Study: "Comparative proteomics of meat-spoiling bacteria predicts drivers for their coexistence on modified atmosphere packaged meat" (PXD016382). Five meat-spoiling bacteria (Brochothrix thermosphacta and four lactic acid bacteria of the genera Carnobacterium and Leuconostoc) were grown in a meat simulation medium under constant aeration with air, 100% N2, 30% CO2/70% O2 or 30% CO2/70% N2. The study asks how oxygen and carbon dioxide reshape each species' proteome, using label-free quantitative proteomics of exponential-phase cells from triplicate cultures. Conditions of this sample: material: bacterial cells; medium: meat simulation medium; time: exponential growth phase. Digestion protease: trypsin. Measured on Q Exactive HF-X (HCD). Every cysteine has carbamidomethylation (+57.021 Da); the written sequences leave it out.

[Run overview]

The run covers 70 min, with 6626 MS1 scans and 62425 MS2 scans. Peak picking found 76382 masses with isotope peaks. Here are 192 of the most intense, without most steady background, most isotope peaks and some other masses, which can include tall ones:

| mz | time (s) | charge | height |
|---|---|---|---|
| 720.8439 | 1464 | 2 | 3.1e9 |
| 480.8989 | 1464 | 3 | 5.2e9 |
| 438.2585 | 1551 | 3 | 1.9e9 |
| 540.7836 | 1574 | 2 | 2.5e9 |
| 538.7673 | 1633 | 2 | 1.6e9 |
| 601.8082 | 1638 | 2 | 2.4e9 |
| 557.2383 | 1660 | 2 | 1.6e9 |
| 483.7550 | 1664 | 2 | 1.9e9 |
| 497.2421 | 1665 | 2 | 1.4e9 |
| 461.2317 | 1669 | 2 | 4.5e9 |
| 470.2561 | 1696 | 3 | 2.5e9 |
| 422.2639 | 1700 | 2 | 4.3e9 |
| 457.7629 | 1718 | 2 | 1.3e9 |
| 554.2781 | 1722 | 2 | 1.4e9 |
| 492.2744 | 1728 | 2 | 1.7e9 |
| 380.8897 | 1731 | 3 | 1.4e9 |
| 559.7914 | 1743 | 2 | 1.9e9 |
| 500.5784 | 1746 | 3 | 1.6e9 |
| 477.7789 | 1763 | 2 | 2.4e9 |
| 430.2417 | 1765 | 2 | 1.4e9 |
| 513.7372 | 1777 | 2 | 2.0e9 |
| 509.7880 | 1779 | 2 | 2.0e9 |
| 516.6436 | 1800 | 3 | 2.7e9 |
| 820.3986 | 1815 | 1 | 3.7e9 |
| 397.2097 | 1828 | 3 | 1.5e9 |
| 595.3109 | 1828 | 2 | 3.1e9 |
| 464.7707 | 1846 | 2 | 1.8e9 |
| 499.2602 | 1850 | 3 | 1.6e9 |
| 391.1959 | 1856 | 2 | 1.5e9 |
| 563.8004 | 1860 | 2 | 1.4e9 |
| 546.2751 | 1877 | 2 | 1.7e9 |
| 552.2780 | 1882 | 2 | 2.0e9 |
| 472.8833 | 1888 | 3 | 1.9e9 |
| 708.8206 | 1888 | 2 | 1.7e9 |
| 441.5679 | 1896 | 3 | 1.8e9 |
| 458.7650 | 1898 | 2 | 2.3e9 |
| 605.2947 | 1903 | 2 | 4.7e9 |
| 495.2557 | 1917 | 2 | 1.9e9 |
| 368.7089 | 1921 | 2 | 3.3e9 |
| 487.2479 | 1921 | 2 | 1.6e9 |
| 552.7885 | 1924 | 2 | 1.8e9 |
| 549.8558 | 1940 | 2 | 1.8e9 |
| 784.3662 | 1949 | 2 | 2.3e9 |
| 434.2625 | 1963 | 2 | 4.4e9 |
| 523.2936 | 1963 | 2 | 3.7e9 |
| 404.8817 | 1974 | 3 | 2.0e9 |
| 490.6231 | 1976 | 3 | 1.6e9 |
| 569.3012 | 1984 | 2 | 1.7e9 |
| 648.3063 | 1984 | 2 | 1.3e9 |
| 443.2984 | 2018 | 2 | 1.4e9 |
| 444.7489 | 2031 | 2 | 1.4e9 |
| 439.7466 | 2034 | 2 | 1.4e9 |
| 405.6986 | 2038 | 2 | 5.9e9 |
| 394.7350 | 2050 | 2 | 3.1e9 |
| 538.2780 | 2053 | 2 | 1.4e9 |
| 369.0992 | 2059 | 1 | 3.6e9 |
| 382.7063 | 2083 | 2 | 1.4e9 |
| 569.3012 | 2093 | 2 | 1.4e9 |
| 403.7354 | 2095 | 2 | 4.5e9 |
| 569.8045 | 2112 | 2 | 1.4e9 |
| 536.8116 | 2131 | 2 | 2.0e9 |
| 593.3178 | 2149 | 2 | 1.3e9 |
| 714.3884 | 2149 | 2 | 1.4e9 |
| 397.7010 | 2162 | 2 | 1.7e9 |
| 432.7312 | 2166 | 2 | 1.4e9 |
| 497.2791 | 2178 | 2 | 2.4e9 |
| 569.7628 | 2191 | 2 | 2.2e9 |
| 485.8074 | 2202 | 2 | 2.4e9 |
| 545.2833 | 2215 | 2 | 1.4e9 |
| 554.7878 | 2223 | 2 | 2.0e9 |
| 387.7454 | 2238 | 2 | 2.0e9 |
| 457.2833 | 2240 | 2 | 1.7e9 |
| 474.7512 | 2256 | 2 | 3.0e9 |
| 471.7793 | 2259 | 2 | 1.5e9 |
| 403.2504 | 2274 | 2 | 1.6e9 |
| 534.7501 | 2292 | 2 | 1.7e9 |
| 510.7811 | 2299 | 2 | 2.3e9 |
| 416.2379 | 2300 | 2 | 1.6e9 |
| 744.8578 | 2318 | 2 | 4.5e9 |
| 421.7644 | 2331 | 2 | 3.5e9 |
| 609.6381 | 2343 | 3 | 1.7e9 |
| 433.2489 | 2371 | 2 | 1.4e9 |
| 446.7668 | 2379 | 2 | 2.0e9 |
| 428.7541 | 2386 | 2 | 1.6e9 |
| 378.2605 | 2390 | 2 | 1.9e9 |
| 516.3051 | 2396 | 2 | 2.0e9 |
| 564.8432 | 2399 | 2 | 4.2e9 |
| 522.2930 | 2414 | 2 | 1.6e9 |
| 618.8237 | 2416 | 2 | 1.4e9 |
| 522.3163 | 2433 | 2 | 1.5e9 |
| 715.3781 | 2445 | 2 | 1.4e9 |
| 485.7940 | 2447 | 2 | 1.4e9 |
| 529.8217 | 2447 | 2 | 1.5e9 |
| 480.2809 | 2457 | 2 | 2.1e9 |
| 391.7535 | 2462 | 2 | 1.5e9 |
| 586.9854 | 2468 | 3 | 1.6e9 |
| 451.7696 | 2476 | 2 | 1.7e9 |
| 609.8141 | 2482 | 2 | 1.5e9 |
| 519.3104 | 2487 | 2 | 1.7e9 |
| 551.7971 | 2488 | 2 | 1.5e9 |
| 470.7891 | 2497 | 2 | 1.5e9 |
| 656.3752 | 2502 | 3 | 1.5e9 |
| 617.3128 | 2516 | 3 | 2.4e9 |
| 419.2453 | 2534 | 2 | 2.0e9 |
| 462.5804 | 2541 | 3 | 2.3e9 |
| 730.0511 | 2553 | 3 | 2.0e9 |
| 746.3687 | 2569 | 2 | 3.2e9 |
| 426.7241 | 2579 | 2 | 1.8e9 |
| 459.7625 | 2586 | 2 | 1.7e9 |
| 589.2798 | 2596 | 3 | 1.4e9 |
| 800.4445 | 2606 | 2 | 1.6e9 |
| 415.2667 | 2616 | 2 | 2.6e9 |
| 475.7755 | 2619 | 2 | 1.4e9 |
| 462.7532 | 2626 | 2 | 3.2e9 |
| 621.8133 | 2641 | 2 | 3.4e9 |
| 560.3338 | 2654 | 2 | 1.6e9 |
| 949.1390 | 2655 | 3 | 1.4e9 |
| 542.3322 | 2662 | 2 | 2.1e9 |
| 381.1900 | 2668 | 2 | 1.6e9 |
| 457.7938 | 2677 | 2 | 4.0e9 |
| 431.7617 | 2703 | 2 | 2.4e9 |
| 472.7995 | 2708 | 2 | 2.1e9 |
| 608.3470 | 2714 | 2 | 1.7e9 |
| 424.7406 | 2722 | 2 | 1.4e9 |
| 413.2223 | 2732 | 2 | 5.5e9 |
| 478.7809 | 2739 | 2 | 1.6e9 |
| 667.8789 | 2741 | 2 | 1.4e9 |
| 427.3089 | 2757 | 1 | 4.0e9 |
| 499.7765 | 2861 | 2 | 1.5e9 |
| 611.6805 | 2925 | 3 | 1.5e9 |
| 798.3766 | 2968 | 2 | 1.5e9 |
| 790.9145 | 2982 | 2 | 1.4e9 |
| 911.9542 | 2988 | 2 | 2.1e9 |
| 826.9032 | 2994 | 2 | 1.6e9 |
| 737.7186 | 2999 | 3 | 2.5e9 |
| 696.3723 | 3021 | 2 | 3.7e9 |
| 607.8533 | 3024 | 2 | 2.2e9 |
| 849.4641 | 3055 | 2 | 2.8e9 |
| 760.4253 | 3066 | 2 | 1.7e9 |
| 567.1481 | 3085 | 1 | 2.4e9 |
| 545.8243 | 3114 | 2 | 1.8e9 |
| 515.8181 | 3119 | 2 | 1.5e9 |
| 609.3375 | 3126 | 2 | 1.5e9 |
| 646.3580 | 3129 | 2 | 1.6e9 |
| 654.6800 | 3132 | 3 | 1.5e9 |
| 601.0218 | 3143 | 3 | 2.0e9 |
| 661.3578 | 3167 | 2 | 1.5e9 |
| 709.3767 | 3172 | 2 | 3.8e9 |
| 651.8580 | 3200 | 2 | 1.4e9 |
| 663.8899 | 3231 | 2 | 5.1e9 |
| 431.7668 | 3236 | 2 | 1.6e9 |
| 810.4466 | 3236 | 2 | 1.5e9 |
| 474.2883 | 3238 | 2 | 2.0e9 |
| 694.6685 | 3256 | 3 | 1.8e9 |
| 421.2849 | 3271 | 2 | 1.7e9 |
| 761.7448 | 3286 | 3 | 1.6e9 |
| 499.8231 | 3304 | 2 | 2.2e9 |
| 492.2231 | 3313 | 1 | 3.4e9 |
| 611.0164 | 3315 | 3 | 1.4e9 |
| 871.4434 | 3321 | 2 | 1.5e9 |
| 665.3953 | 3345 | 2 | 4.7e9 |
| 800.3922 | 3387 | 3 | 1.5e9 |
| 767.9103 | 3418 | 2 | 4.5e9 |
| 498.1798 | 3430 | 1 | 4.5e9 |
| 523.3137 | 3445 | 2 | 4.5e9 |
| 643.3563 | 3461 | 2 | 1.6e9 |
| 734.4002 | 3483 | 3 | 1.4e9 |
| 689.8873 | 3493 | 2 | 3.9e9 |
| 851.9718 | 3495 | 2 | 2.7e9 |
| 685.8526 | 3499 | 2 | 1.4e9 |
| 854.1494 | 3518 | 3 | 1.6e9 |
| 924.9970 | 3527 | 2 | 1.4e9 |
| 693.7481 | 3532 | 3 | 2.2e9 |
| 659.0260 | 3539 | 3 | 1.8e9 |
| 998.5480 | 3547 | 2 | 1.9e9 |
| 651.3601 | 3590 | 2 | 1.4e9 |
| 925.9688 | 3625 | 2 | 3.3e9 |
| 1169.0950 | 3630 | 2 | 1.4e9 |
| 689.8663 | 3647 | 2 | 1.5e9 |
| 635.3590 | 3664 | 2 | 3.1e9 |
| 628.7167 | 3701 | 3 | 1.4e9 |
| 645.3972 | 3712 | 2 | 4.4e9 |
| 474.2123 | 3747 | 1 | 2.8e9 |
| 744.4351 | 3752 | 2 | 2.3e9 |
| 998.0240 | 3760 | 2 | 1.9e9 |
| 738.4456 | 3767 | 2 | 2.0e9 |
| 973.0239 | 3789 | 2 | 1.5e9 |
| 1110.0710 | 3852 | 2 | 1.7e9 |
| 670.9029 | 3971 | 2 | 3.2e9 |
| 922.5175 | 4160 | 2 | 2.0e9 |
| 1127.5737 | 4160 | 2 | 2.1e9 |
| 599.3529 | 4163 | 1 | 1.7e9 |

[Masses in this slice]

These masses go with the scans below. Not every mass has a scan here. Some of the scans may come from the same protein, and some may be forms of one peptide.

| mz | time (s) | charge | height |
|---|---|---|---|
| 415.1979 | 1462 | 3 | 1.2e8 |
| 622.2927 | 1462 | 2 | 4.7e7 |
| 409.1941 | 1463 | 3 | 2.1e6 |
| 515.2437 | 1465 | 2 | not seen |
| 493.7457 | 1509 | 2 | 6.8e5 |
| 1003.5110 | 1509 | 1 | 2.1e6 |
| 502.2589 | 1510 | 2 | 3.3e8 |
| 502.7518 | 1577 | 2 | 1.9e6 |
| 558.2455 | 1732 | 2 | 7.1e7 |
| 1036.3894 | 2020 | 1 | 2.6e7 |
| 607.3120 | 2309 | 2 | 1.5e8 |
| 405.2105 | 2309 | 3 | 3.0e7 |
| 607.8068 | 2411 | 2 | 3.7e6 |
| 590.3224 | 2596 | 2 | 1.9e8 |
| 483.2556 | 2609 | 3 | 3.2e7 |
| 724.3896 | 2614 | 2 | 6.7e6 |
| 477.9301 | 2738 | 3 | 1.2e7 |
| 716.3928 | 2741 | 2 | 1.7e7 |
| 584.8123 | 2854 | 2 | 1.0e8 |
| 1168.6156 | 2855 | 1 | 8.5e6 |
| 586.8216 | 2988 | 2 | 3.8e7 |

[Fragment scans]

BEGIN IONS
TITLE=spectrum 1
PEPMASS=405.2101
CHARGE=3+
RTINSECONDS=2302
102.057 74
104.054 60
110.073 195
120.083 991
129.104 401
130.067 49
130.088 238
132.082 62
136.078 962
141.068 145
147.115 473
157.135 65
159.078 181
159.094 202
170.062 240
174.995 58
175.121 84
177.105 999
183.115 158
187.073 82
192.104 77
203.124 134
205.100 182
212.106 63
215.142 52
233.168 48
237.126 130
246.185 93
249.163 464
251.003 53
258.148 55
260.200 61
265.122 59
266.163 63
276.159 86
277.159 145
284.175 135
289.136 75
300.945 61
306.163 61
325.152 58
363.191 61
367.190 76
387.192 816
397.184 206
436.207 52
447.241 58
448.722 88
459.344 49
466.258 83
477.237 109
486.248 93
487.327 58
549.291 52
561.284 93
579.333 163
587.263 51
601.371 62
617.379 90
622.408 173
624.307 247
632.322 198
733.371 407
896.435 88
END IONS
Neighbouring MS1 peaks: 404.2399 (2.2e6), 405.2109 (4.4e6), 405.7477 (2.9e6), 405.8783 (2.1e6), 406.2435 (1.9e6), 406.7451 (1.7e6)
Potential peptides:
* GFLYTANYHK (99%)
Annotated peaks: a2 (177.11); imm. F (120.08); imm. Y (136.08); y1 (147.12); internal-LY-CO (249.16); y6 (733.37); y1-H2O (129.10); y1-NH3 (130.09); y5 (632.32); imm. H (110.07); b2 (205.10); internal-LY (277.16); y2 (284.18); internal-YT-CO (237.13); y4 (561.28); y7 2+ (448.72); y7 (896.44); y6 2+ (367.19); y2-H2O (266.16); internal-YT (265.12); y3 (447.24)

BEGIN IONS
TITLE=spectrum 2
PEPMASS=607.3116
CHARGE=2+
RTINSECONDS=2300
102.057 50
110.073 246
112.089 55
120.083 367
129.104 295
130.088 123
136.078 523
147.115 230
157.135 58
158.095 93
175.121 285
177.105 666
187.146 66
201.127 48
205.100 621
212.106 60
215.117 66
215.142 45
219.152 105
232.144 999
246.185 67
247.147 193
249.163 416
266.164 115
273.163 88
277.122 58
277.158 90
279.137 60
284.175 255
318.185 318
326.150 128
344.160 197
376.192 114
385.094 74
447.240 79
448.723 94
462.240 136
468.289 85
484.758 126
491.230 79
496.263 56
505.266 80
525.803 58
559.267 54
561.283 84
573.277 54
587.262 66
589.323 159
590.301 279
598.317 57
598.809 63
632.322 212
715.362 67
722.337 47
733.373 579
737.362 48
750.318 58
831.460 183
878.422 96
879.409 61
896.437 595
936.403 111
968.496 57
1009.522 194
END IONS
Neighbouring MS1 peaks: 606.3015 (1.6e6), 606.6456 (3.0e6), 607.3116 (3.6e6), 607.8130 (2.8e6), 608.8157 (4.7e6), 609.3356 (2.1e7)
Same neutral mass as scan 1, at another charge and at about the same time. Shared peaks include scan 1's y1, y2, y3, y4, y5, y6, y7 and y7 2+.
Potential peptides:
* GFLYTANYHK (99%)
Annotated peaks: a2 (177.11); b2 (205.10); y7 (896.44); y6 (733.37); imm. Y (136.08); internal-LY-CO (249.16); imm. F (120.08); b3 (318.19); y1-H2O (129.10); y2 (284.18); imm. H (110.07); y1 (147.12); y5 (632.32); y8 (1009.52); y1-NH3 (130.09); y2-H2O (266.16); y7-H2O (878.42); y7 2+ (448.72); internal-LY (277.16); y4 (561.28); y8 2+ (505.27); y3 (447.24); y6-H2O (715.36); y7-NH3 (879.41); y8-H2O 2+ (496.26)

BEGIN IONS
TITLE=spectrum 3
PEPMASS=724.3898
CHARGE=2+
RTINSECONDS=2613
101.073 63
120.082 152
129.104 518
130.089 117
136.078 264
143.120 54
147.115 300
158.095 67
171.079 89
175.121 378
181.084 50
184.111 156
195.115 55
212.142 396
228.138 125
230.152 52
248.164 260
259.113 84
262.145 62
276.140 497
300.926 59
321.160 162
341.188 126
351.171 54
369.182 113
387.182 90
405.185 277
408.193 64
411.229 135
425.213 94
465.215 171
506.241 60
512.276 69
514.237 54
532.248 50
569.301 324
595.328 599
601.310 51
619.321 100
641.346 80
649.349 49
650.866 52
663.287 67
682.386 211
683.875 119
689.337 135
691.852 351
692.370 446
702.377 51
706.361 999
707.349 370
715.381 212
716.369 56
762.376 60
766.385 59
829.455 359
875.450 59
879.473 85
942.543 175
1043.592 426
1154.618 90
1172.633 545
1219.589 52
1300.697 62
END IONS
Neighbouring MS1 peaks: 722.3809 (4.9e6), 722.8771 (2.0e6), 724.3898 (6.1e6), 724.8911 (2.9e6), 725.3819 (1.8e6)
Potential peptides:
* M(ox)KETLFLGTYTK (99%)
Annotated peaks: y10 (1172.63); y1-H2O (129.10); b2 (276.14); y9 (1043.59); b2-CH4SO (212.14); y7 (829.46); y5 (569.30); y1 (147.12); b3 (405.19); imm. Y (136.08); y2 (248.16); prec-H2O 2+ (715.38); y6 (682.39); y8 (942.54); imm. F (120.08); y3 (411.23); b3-CH4SO (341.19); y1-NH3 (130.09); b5 (619.32); y10-H2O (1154.62); b7 (879.47); b2-NH3 (259.11); y4 (512.28); b6 (766.39); y11 2+ (650.87); y2-H2O (230.15); b5-H2O (601.31)

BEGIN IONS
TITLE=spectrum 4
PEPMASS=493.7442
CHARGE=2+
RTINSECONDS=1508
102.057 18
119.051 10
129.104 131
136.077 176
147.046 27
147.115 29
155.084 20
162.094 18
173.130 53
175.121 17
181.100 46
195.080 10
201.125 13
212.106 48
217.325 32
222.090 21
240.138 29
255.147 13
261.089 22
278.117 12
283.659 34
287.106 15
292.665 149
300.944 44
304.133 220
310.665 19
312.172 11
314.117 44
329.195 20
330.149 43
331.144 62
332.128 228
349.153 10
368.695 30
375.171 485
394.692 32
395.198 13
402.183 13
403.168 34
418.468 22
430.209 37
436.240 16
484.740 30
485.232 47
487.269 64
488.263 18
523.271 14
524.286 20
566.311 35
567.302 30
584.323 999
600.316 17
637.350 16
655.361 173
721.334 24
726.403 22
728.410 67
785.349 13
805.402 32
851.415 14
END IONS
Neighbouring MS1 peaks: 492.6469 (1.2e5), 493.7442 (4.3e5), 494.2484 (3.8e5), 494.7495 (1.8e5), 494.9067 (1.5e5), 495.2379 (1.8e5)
Potential peptides:
* YN(-nh3)AAPGTGPR (70%)
Annotated peaks: y6 (584.32); a4 (375.17); b3 (332.13); a3 (304.13); imm. Y (136.08); y7 (655.36); y6 2+ (292.67); y5 (487.27); prec-NH3 2+ (485.23); b3-H2O (314.12); y6-H2O (566.31); y6-H2O 2+ (283.66); b4 (403.17); y9-H2O (805.40); prec-H2O 2+ (484.74); internal-AAP (240.14); y8 (726.40); b2 (261.09); internal-PG (155.08); y3 (329.20); y1 (175.12); y7-H2O (637.35); y2-NH3 (255.15); y3-NH3 (312.17)

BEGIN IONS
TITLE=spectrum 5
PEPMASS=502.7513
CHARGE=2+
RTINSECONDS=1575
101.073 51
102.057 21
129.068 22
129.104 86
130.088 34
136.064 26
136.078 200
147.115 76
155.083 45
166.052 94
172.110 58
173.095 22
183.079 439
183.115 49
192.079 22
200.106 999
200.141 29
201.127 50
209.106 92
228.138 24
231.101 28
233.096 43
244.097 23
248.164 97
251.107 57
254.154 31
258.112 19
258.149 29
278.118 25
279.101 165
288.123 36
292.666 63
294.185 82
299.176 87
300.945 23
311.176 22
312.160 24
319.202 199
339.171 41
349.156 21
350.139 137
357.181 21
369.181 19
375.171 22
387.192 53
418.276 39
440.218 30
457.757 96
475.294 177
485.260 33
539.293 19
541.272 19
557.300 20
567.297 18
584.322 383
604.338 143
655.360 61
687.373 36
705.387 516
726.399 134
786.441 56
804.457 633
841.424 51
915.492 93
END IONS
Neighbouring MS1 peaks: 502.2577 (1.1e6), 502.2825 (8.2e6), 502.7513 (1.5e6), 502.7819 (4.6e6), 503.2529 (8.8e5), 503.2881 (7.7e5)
Potential peptides:
* YN(deam)AAPGTGPR (65%)
Annotated peaks: y6 (584.32); imm. Y (136.08); b2 (279.10); b3 (350.14); y8 (726.40); y6 2+ (292.67); y7 (655.36); a2 (251.11); y9 (841.42); y6-NH3 (567.30)

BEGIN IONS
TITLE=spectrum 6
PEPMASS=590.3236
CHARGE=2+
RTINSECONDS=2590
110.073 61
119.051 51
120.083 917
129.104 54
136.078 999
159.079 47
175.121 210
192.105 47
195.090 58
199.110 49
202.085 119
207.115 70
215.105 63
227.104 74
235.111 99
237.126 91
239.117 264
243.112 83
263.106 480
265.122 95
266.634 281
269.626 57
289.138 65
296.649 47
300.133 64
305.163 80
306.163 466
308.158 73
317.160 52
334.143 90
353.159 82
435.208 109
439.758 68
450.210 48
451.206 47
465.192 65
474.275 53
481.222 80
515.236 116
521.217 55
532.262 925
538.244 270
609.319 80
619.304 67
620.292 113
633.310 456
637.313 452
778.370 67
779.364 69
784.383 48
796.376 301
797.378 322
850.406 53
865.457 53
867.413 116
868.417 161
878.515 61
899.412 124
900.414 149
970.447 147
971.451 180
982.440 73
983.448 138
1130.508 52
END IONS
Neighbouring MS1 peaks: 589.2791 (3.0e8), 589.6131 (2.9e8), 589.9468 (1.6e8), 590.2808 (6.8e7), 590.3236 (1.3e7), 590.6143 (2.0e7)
Potential peptides:
* VDSPTYLGLSK (60%)
Annotated peaks: imm. Y (136.08); y10-NH3 2+ (532.26); y8 2+ (439.76); b2 (215.11); y8 (878.52)

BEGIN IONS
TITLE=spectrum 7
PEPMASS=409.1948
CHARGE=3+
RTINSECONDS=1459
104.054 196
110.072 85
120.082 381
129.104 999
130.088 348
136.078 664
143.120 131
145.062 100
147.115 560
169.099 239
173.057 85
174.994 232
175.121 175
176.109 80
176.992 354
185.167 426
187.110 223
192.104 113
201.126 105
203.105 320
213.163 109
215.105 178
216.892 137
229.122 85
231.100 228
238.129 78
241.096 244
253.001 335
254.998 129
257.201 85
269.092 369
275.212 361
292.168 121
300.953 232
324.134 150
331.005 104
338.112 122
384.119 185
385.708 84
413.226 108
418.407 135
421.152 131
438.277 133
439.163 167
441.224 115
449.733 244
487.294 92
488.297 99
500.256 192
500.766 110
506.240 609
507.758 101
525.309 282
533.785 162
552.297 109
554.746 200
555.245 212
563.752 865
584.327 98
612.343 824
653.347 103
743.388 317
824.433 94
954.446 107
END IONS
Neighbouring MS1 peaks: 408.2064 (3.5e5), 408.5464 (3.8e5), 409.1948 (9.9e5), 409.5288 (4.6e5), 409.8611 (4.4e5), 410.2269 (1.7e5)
Potential peptides:
* VDGD(-h2o)GGMSSYKK (85%)
Annotated peaks: y1-H2O (129.10); y11 2+ (563.75); y5 (612.34); imm. Y (136.08); y10 2+ (506.24); y1 (147.12); internal-GD(-h2o)GG (269.09); y2 (275.21); y1-NH3 (130.09); y6 (743.39); y4 (525.31); a2 (187.11); y11-NH3 2+ (555.25); y11-H2O 2+ (554.75); imm. M (104.05); b2 (215.11); y3 (438.28); y9 (954.45); y2-H2O (257.20)

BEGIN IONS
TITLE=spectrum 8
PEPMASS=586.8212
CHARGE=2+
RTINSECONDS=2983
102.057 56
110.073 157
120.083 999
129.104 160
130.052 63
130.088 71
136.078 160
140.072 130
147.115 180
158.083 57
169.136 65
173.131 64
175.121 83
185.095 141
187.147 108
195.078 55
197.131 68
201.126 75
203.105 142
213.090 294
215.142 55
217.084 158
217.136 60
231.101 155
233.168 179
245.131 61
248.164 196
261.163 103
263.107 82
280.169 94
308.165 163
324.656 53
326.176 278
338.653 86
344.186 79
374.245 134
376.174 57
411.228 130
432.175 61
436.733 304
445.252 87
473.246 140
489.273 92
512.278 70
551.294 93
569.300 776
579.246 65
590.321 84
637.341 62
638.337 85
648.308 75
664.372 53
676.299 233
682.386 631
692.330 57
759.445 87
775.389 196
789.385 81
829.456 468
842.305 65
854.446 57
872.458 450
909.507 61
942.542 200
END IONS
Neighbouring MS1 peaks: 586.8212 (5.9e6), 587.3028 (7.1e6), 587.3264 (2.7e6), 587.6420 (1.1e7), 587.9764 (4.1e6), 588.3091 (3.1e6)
Against scan 3, this peptide measures about 275.14 Da lighter. The peaks in common include scan 3's y1, y2, y3, y4, y5, y6, y7 and y8. Shifted by that mass: scan 3's b5 to 344.19 (b3 here).
Potential peptides:
* ETLFLGTYTK (99%)
Annotated peaks: imm. F (120.08); y5 (569.30); y6 (682.39); y7 (829.46); b2-H2O (213.09); b3-H2O (326.18); y8 (942.54); y2 (248.16); y1 (147.12); internal-LF-CO (233.17); y1-H2O (129.10); imm. Y (136.08); b2 (231.10); a2 (203.11); b4-H2O (473.25); y3 (411.23); internal-TL-CO (187.15); internal-LF (261.16); y5-H2O (551.29); b3 (344.19); y1-NH3 (130.09); y4 (512.28); internal-TL-H2O (197.13); a1 (102.06); internal-TL (215.14); y6-H2O (664.37)

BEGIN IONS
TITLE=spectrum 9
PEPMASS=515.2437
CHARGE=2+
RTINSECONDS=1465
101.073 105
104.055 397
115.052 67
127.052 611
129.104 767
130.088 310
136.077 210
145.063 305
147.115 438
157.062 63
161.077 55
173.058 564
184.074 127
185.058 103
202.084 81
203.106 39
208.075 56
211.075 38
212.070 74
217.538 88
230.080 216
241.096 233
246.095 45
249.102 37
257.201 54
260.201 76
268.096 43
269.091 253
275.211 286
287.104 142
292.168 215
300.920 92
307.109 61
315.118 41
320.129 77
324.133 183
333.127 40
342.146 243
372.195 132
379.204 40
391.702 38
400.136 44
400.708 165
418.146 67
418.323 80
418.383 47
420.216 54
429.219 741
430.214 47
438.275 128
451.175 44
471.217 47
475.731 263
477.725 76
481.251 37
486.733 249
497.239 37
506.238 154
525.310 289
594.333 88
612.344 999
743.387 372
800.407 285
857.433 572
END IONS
Against scan 7, the neutral mass is about 196.09 Da lighter. The peaks in common include scan 7's y1, y2, y3, y4, y5 and y6.
Potential peptides:
* GDGGMSSYKK (99%)
Annotated peaks: y5 (612.34); y1-H2O (129.10); y8 2+ (429.22); y8 (857.43); b2 (173.06); y1 (147.12); imm. M (104.06); y6 (743.39); y1-NH3 (130.09); a2 (145.06); y4 (525.31); y2 (275.21); y7 (800.41); b4-H2O (269.09); y9 2+ (486.73); b3 (230.08); internal-YK (292.17); imm. Y (136.08); y7 2+ (400.71); prec-H2O 2+ (506.24); b4 (287.10); y6 2+ (372.20); y3 (438.28); y5-H2O (594.33); a3 (202.08); y9-H2O 2+ (477.73); b3-H2O (212.07); internal-GG (115.05); b5 (418.15); y2-H2O (257.20); y8-H2O 2+ (420.22); internal-GGM (246.10); b5-H2O (400.14); internal-GGMS (333.13); internal-SYK (379.20); y7-H2O 2+ (391.70)

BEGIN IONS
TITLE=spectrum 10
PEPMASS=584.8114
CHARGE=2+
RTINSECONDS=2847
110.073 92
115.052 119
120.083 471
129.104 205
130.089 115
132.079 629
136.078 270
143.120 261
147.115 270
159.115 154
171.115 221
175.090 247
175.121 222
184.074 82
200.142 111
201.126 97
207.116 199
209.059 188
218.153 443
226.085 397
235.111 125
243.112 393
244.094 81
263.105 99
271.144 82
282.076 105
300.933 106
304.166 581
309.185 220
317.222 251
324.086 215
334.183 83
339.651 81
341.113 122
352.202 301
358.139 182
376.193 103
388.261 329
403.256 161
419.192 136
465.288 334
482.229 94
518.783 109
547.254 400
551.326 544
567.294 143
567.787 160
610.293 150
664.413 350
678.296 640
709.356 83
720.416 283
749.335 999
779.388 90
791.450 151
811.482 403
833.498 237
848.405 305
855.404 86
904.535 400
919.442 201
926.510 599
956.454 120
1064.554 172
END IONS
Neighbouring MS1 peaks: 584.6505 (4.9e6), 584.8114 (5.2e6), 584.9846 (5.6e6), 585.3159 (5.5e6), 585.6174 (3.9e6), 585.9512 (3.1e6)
Potential peptides:
* NQDFLYAVAK (99%)
Annotated peaks: y8 (926.51); y5 (551.33); imm. F (120.08); y2 (218.15); y7 (811.48); b2-NH3 (226.09); b2 (243.11); y6 (664.41); y4 (388.26); y1 (147.12); imm. Y (136.08); y3 (317.22); y1-H2O (129.10); b3 (358.14); b3-NH3 (341.11); y1-NH3 (130.09); y2-H2O (200.14); y9-H2O 2+ (518.78); internal-DFL (376.19); y2-NH3 (201.13); internal-YAV (334.18)
Another precursor seems to contribute: LTHLPTGIAVAMQDER/3 at m/z 584.65, with y1 (175.12); y2 (304.17); b3 (352.20); y3 (419.19); b4 (465.29); y4 (547.25); y5 (678.30); b7 (720.42); y6 (749.34); b8 (833.50); y7 (848.41); b9 (904.54); y8 (919.44)

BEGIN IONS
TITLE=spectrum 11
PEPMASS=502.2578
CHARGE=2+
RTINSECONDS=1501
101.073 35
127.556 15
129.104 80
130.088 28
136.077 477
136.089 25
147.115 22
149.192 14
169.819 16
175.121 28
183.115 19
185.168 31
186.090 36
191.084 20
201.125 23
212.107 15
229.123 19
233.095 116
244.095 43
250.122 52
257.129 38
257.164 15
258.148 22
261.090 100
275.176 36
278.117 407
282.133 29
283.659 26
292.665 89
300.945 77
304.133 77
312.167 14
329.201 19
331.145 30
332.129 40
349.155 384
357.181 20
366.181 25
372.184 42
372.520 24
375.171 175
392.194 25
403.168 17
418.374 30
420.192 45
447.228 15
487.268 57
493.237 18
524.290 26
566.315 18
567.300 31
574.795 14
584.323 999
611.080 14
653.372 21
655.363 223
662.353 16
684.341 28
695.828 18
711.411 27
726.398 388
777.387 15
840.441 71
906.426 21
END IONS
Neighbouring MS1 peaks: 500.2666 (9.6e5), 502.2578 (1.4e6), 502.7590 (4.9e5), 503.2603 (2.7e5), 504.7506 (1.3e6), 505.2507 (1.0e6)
Potential peptides:
* YNAAPGTGPR (99%)
Annotated peaks: y6 (584.32); imm. Y (136.08); b2 (278.12); y8 (726.40); b3 (349.16); y7 (655.36); b2-NH3 (261.09); y6 2+ (292.67); y9 (840.44); y5 (487.27); a2 (250.12); b4 (420.19); b3-NH3 (332.13); internal-NAA (257.13); internal-NA (186.09); y6-NH3 (567.30); b3-H2O (331.15); y1 (175.12); y6-H2O 2+ (283.66); y3 (329.20); y6-H2O (566.32); b4-NH3 (403.17); y3-NH3 (312.17)
Another precursor seems to contribute: LDQLQEDSKGDQK/3 at m/z 501.92, with y1 (147.12); b2 (229.12); y2 (275.18); b3 (357.18); y4 (447.23); y6 (662.35); y7 (777.39); y8 (906.43)

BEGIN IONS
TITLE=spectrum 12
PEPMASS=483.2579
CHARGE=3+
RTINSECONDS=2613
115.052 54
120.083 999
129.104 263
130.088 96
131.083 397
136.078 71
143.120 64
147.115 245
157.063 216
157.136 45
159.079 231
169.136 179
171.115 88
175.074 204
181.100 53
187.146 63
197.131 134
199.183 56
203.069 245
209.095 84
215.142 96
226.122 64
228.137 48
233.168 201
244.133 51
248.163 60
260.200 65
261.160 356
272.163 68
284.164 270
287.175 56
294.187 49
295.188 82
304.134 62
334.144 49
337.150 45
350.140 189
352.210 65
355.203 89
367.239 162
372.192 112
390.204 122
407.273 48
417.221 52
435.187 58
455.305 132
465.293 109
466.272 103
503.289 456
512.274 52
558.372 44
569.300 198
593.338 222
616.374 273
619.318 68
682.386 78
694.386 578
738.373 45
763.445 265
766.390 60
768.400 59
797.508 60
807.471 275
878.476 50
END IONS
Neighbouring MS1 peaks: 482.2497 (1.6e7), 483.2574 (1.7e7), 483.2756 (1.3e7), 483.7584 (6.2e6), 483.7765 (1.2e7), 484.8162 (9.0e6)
Same neutral mass as scan 3, in a different charge state and at about the same time. Recurring here: scan 3's b5, b6, y1, y2, y4, y5 and y6.
Potential peptides:
* M(ox)KETLFLGTYTK (90%)
Annotated peaks: imm. F (120.08); y1-H2O (129.10); y1 (147.12); y5 (569.30); y1-NH3 (130.09); y6 (682.39); imm. Y (136.08); b5 (619.32); y2 (248.16); b6 (766.39); y4 (512.27)
Another precursor seems to contribute: SAITGEFIK/2 at m/z 483.27, with b2 (159.08); y2 (260.20); b3 (272.16); y3 (407.27); y5 (593.34); y6 (694.39); y7 (807.47)

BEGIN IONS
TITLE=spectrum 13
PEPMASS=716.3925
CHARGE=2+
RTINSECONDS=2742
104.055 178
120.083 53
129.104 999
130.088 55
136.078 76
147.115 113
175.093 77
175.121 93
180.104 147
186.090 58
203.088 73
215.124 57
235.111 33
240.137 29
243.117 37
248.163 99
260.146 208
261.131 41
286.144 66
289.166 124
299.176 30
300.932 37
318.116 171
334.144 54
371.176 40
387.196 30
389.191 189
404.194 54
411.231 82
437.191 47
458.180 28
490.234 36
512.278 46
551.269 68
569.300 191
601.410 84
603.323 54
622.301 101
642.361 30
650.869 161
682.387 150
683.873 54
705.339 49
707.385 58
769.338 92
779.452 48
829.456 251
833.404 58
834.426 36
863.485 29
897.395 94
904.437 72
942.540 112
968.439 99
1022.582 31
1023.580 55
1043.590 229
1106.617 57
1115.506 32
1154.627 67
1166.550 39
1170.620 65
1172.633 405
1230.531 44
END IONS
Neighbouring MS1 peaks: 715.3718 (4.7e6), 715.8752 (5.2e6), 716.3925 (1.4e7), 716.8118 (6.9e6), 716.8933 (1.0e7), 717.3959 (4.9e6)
Relative to scan 12, this peptide measures about 15.98 Da lighter. The peaks in common include that scan's y1, y2, y4, y5 and y6. Moved by the same mass: scan 12's b5 to 603.32.
Potential peptides:
* MKETLFLGTYTK (99%)
Annotated peaks: y1-H2O (129.10); y10 (1172.63); y7 (829.46); y9 (1043.59); b2 (260.15); y5 (569.30); b3 (389.19); imm. M (104.06); y11 2+ (650.87); y6 (682.39); y1 (147.12); y8 (942.54); y2 (248.16); y3 (411.23); imm. Y (136.08); y10-H2O (1154.63); prec-H2O 2+ (707.39); y1-NH3 (130.09); b5 (603.32); imm. F (120.08); y4 (512.28); b3-H2O (371.18); b2-NH3 (243.12); b4 (490.23); y11-NH3 2+ (642.36); b7 (863.49)
Another precursor seems to contribute: MADFAQM(ox)AFDNR/2 at m/z 716.81, with y1 (175.12); b2 (203.09); y2 (289.17); b3 (318.12); y3 (404.19); y5 (622.30); y6 (769.34); y7 (897.40); y8 (968.44); y9 (1115.51); y10 (1230.53)

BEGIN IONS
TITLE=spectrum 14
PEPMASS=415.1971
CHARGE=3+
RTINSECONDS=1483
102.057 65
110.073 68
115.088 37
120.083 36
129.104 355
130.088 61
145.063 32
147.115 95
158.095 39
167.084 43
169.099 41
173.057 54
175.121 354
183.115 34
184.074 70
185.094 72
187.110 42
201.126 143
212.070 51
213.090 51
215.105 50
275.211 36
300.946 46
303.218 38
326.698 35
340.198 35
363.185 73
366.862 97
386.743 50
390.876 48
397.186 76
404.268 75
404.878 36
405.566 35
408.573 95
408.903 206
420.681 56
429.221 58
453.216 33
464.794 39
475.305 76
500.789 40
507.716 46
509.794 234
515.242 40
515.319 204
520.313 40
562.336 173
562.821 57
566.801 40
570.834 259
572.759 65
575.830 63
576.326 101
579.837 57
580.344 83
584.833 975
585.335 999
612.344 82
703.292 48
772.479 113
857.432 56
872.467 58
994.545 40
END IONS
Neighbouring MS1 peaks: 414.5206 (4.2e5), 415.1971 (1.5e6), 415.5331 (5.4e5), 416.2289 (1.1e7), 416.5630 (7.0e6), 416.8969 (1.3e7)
Against scan 7, the neutral mass is about 18.01 Da heavier. The peaks in common include that scan's b2, y1, y2 and y5. Shifted by that mass, divided by the ion's charge: scan 7's y10 2+ to 515.24, y11 2+ to 572.76.
Potential peptides:
* VDGDGGMSSYKK (90%)
Annotated peaks: y1-H2O (129.10); y1 (147.12); y5 (612.34); y11 2+ (572.76); y1-NH3 (130.09); y8 2+ (429.22); y8 (857.43); b2 (215.11); a2 (187.11); y10 2+ (515.24); y2 (275.21)

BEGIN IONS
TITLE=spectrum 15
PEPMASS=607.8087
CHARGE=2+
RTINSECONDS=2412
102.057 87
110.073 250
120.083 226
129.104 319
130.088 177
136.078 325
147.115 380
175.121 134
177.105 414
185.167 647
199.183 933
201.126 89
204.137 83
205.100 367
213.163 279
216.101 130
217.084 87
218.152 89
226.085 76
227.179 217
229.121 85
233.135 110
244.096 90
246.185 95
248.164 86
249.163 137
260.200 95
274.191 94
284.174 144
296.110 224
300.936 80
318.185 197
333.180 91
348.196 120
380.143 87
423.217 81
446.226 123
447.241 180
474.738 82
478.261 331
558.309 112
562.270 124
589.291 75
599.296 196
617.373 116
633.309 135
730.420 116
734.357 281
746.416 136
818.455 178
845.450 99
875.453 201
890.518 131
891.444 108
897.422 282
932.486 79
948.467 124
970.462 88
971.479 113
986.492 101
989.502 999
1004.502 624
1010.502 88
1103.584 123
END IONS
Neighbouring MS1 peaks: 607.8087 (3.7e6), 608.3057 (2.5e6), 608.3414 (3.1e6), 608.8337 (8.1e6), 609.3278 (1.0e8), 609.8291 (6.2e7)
Against scan 2, this peptide measures about 0.99 Da heavier. The peaks in common include scan 2's b2, b3, y1, y2 and y3. Moved by the same mass: that scan's y4 to 562.27, y5 to 633.31, y6 to 734.36, y7 to 897.42, y8 to 1010.50.
Potential peptides:
* GFLYTAN(deam)YHK (90%)
Annotated peaks: a2 (177.11); y1 (147.12); b2 (205.10); imm. Y (136.08); y1-H2O (129.10); y7 (897.42); y6 (734.36); imm. H (110.07); imm. F (120.08); b3 (318.19); prec-NH3 2+ (599.30); y3 (447.24); y1-NH3 (130.09); y2 (284.17); y5 (633.31); y4 (562.27); y8 (1010.50)

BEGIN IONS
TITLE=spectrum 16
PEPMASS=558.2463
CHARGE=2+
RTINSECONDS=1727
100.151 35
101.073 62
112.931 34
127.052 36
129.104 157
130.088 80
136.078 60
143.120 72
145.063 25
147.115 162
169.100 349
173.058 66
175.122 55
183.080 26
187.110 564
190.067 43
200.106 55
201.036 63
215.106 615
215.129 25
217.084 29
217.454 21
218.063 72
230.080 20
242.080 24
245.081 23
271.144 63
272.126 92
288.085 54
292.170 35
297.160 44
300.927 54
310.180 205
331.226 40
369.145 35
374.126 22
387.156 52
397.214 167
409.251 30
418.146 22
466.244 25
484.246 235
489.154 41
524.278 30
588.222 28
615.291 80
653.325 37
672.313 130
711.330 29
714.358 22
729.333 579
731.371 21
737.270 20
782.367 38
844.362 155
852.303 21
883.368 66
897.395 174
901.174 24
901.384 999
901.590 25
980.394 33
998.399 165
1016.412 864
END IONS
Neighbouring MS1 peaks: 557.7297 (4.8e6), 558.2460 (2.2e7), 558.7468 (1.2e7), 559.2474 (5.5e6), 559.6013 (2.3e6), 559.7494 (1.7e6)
Against scan 14, the neutral mass is about 128.09 Da lighter. Recurring here: scan 14's b2 and y1. Moved by the same mass: scan 14's y5 to 484.25 (y4 here), y8 to 729.33 (y7 here).
Potential peptides:
* VDGDGGMSSYK (99%)
Annotated peaks: y9 (901.38); y10 (1016.41); b2 (215.11); y7 (729.33); a2 (187.11); y4 (484.25); y2 (310.18); y3 (397.21); y10-H2O (998.40); y1 (147.12); y1-H2O (129.10); y8 (844.36); y6 (672.31); b3 (272.13); y1-NH3 (130.09); y5 (615.29); y9-H2O (883.37); internal-DG (173.06); imm. Y (136.08); internal-DGD (288.09); b4 (387.16); y2-H2O (292.17); b4-H2O (369.15); internal-DG-CO (145.06); internal-GDG (230.08)

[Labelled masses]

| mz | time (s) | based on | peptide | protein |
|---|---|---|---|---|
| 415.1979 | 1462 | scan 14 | VDGDGGMSSYKK | Lactonase family protein (A0AAW9JP01) |
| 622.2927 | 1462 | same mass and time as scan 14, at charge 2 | VDGDGGMSSYKK | Lactonase family protein (A0AAW9JP01) |
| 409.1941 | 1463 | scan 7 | VDGD(-h2o)GGMSSYKK | Lactonase family protein (A0AAW9JP01) |
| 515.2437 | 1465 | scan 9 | GDGGMSSYKK | Lactonase family protein (A0AAW9JP01) |
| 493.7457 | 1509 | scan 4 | YN(-nh3)AAPGTGPR (uncertain) | Lactonase family protein (A0AAW9JP01), if the peptide is right |
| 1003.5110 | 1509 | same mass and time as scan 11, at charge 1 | YNAAPGTGPR | Lactonase family protein (A0AAW9JP01) |
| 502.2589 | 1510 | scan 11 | YNAAPGTGPR | Lactonase family protein (A0AAW9JP01) |
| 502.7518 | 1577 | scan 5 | YN(deam)AAPGTGPR (uncertain) | Lactonase family protein (A0AAW9JP01), if the peptide is right |
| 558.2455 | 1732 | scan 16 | VDGDGGMSSYK | Lactonase family protein (A0AAW9JP01) |
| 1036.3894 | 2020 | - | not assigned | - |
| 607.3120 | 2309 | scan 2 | GFLYTANYHK | Lactonase family protein (A0AAW9JP01) |
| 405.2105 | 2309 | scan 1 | GFLYTANYHK | Lactonase family protein (A0AAW9JP01) |
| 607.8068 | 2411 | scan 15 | GFLYTAN(deam)YHK | Lactonase family protein (A0AAW9JP01) |
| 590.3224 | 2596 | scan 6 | VDSPTYLGLSK (uncertain) | Lactonase family protein (A0AAW9JP01), if the peptide is right |
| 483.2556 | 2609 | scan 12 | M(ox)KETLFLGTYTK | Lactonase family protein (A0AAW9JP01) |
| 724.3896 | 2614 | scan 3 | M(ox)KETLFLGTYTK | Lactonase family protein (A0AAW9JP01) |
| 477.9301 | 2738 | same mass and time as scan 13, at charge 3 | MKETLFLGTYTK | Lactonase family protein (A0AAW9JP01) |
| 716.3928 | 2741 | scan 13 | MKETLFLGTYTK | Lactonase family protein (A0AAW9JP01) |
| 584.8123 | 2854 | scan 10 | NQDFLYAVAK | Lactonase family protein (A0AAW9JP01) |
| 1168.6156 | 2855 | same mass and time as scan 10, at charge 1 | NQDFLYAVAK | Lactonase family protein (A0AAW9JP01) |
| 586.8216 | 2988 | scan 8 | ETLFLGTYTK | Lactonase family protein (A0AAW9JP01) |

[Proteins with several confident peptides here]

- Scans 1, 2, 3, 7, 8, 9, 10, 11, 12, 13, 14, 15 and 16: 8 peptides of Lactonase family protein (RAK27_01420, A0AAW9JP01). These scans cover residues 1-12, 50-71, 100-109 and 184-193 of its 343 residues. Scans 4, 5 and 6 may belong here too.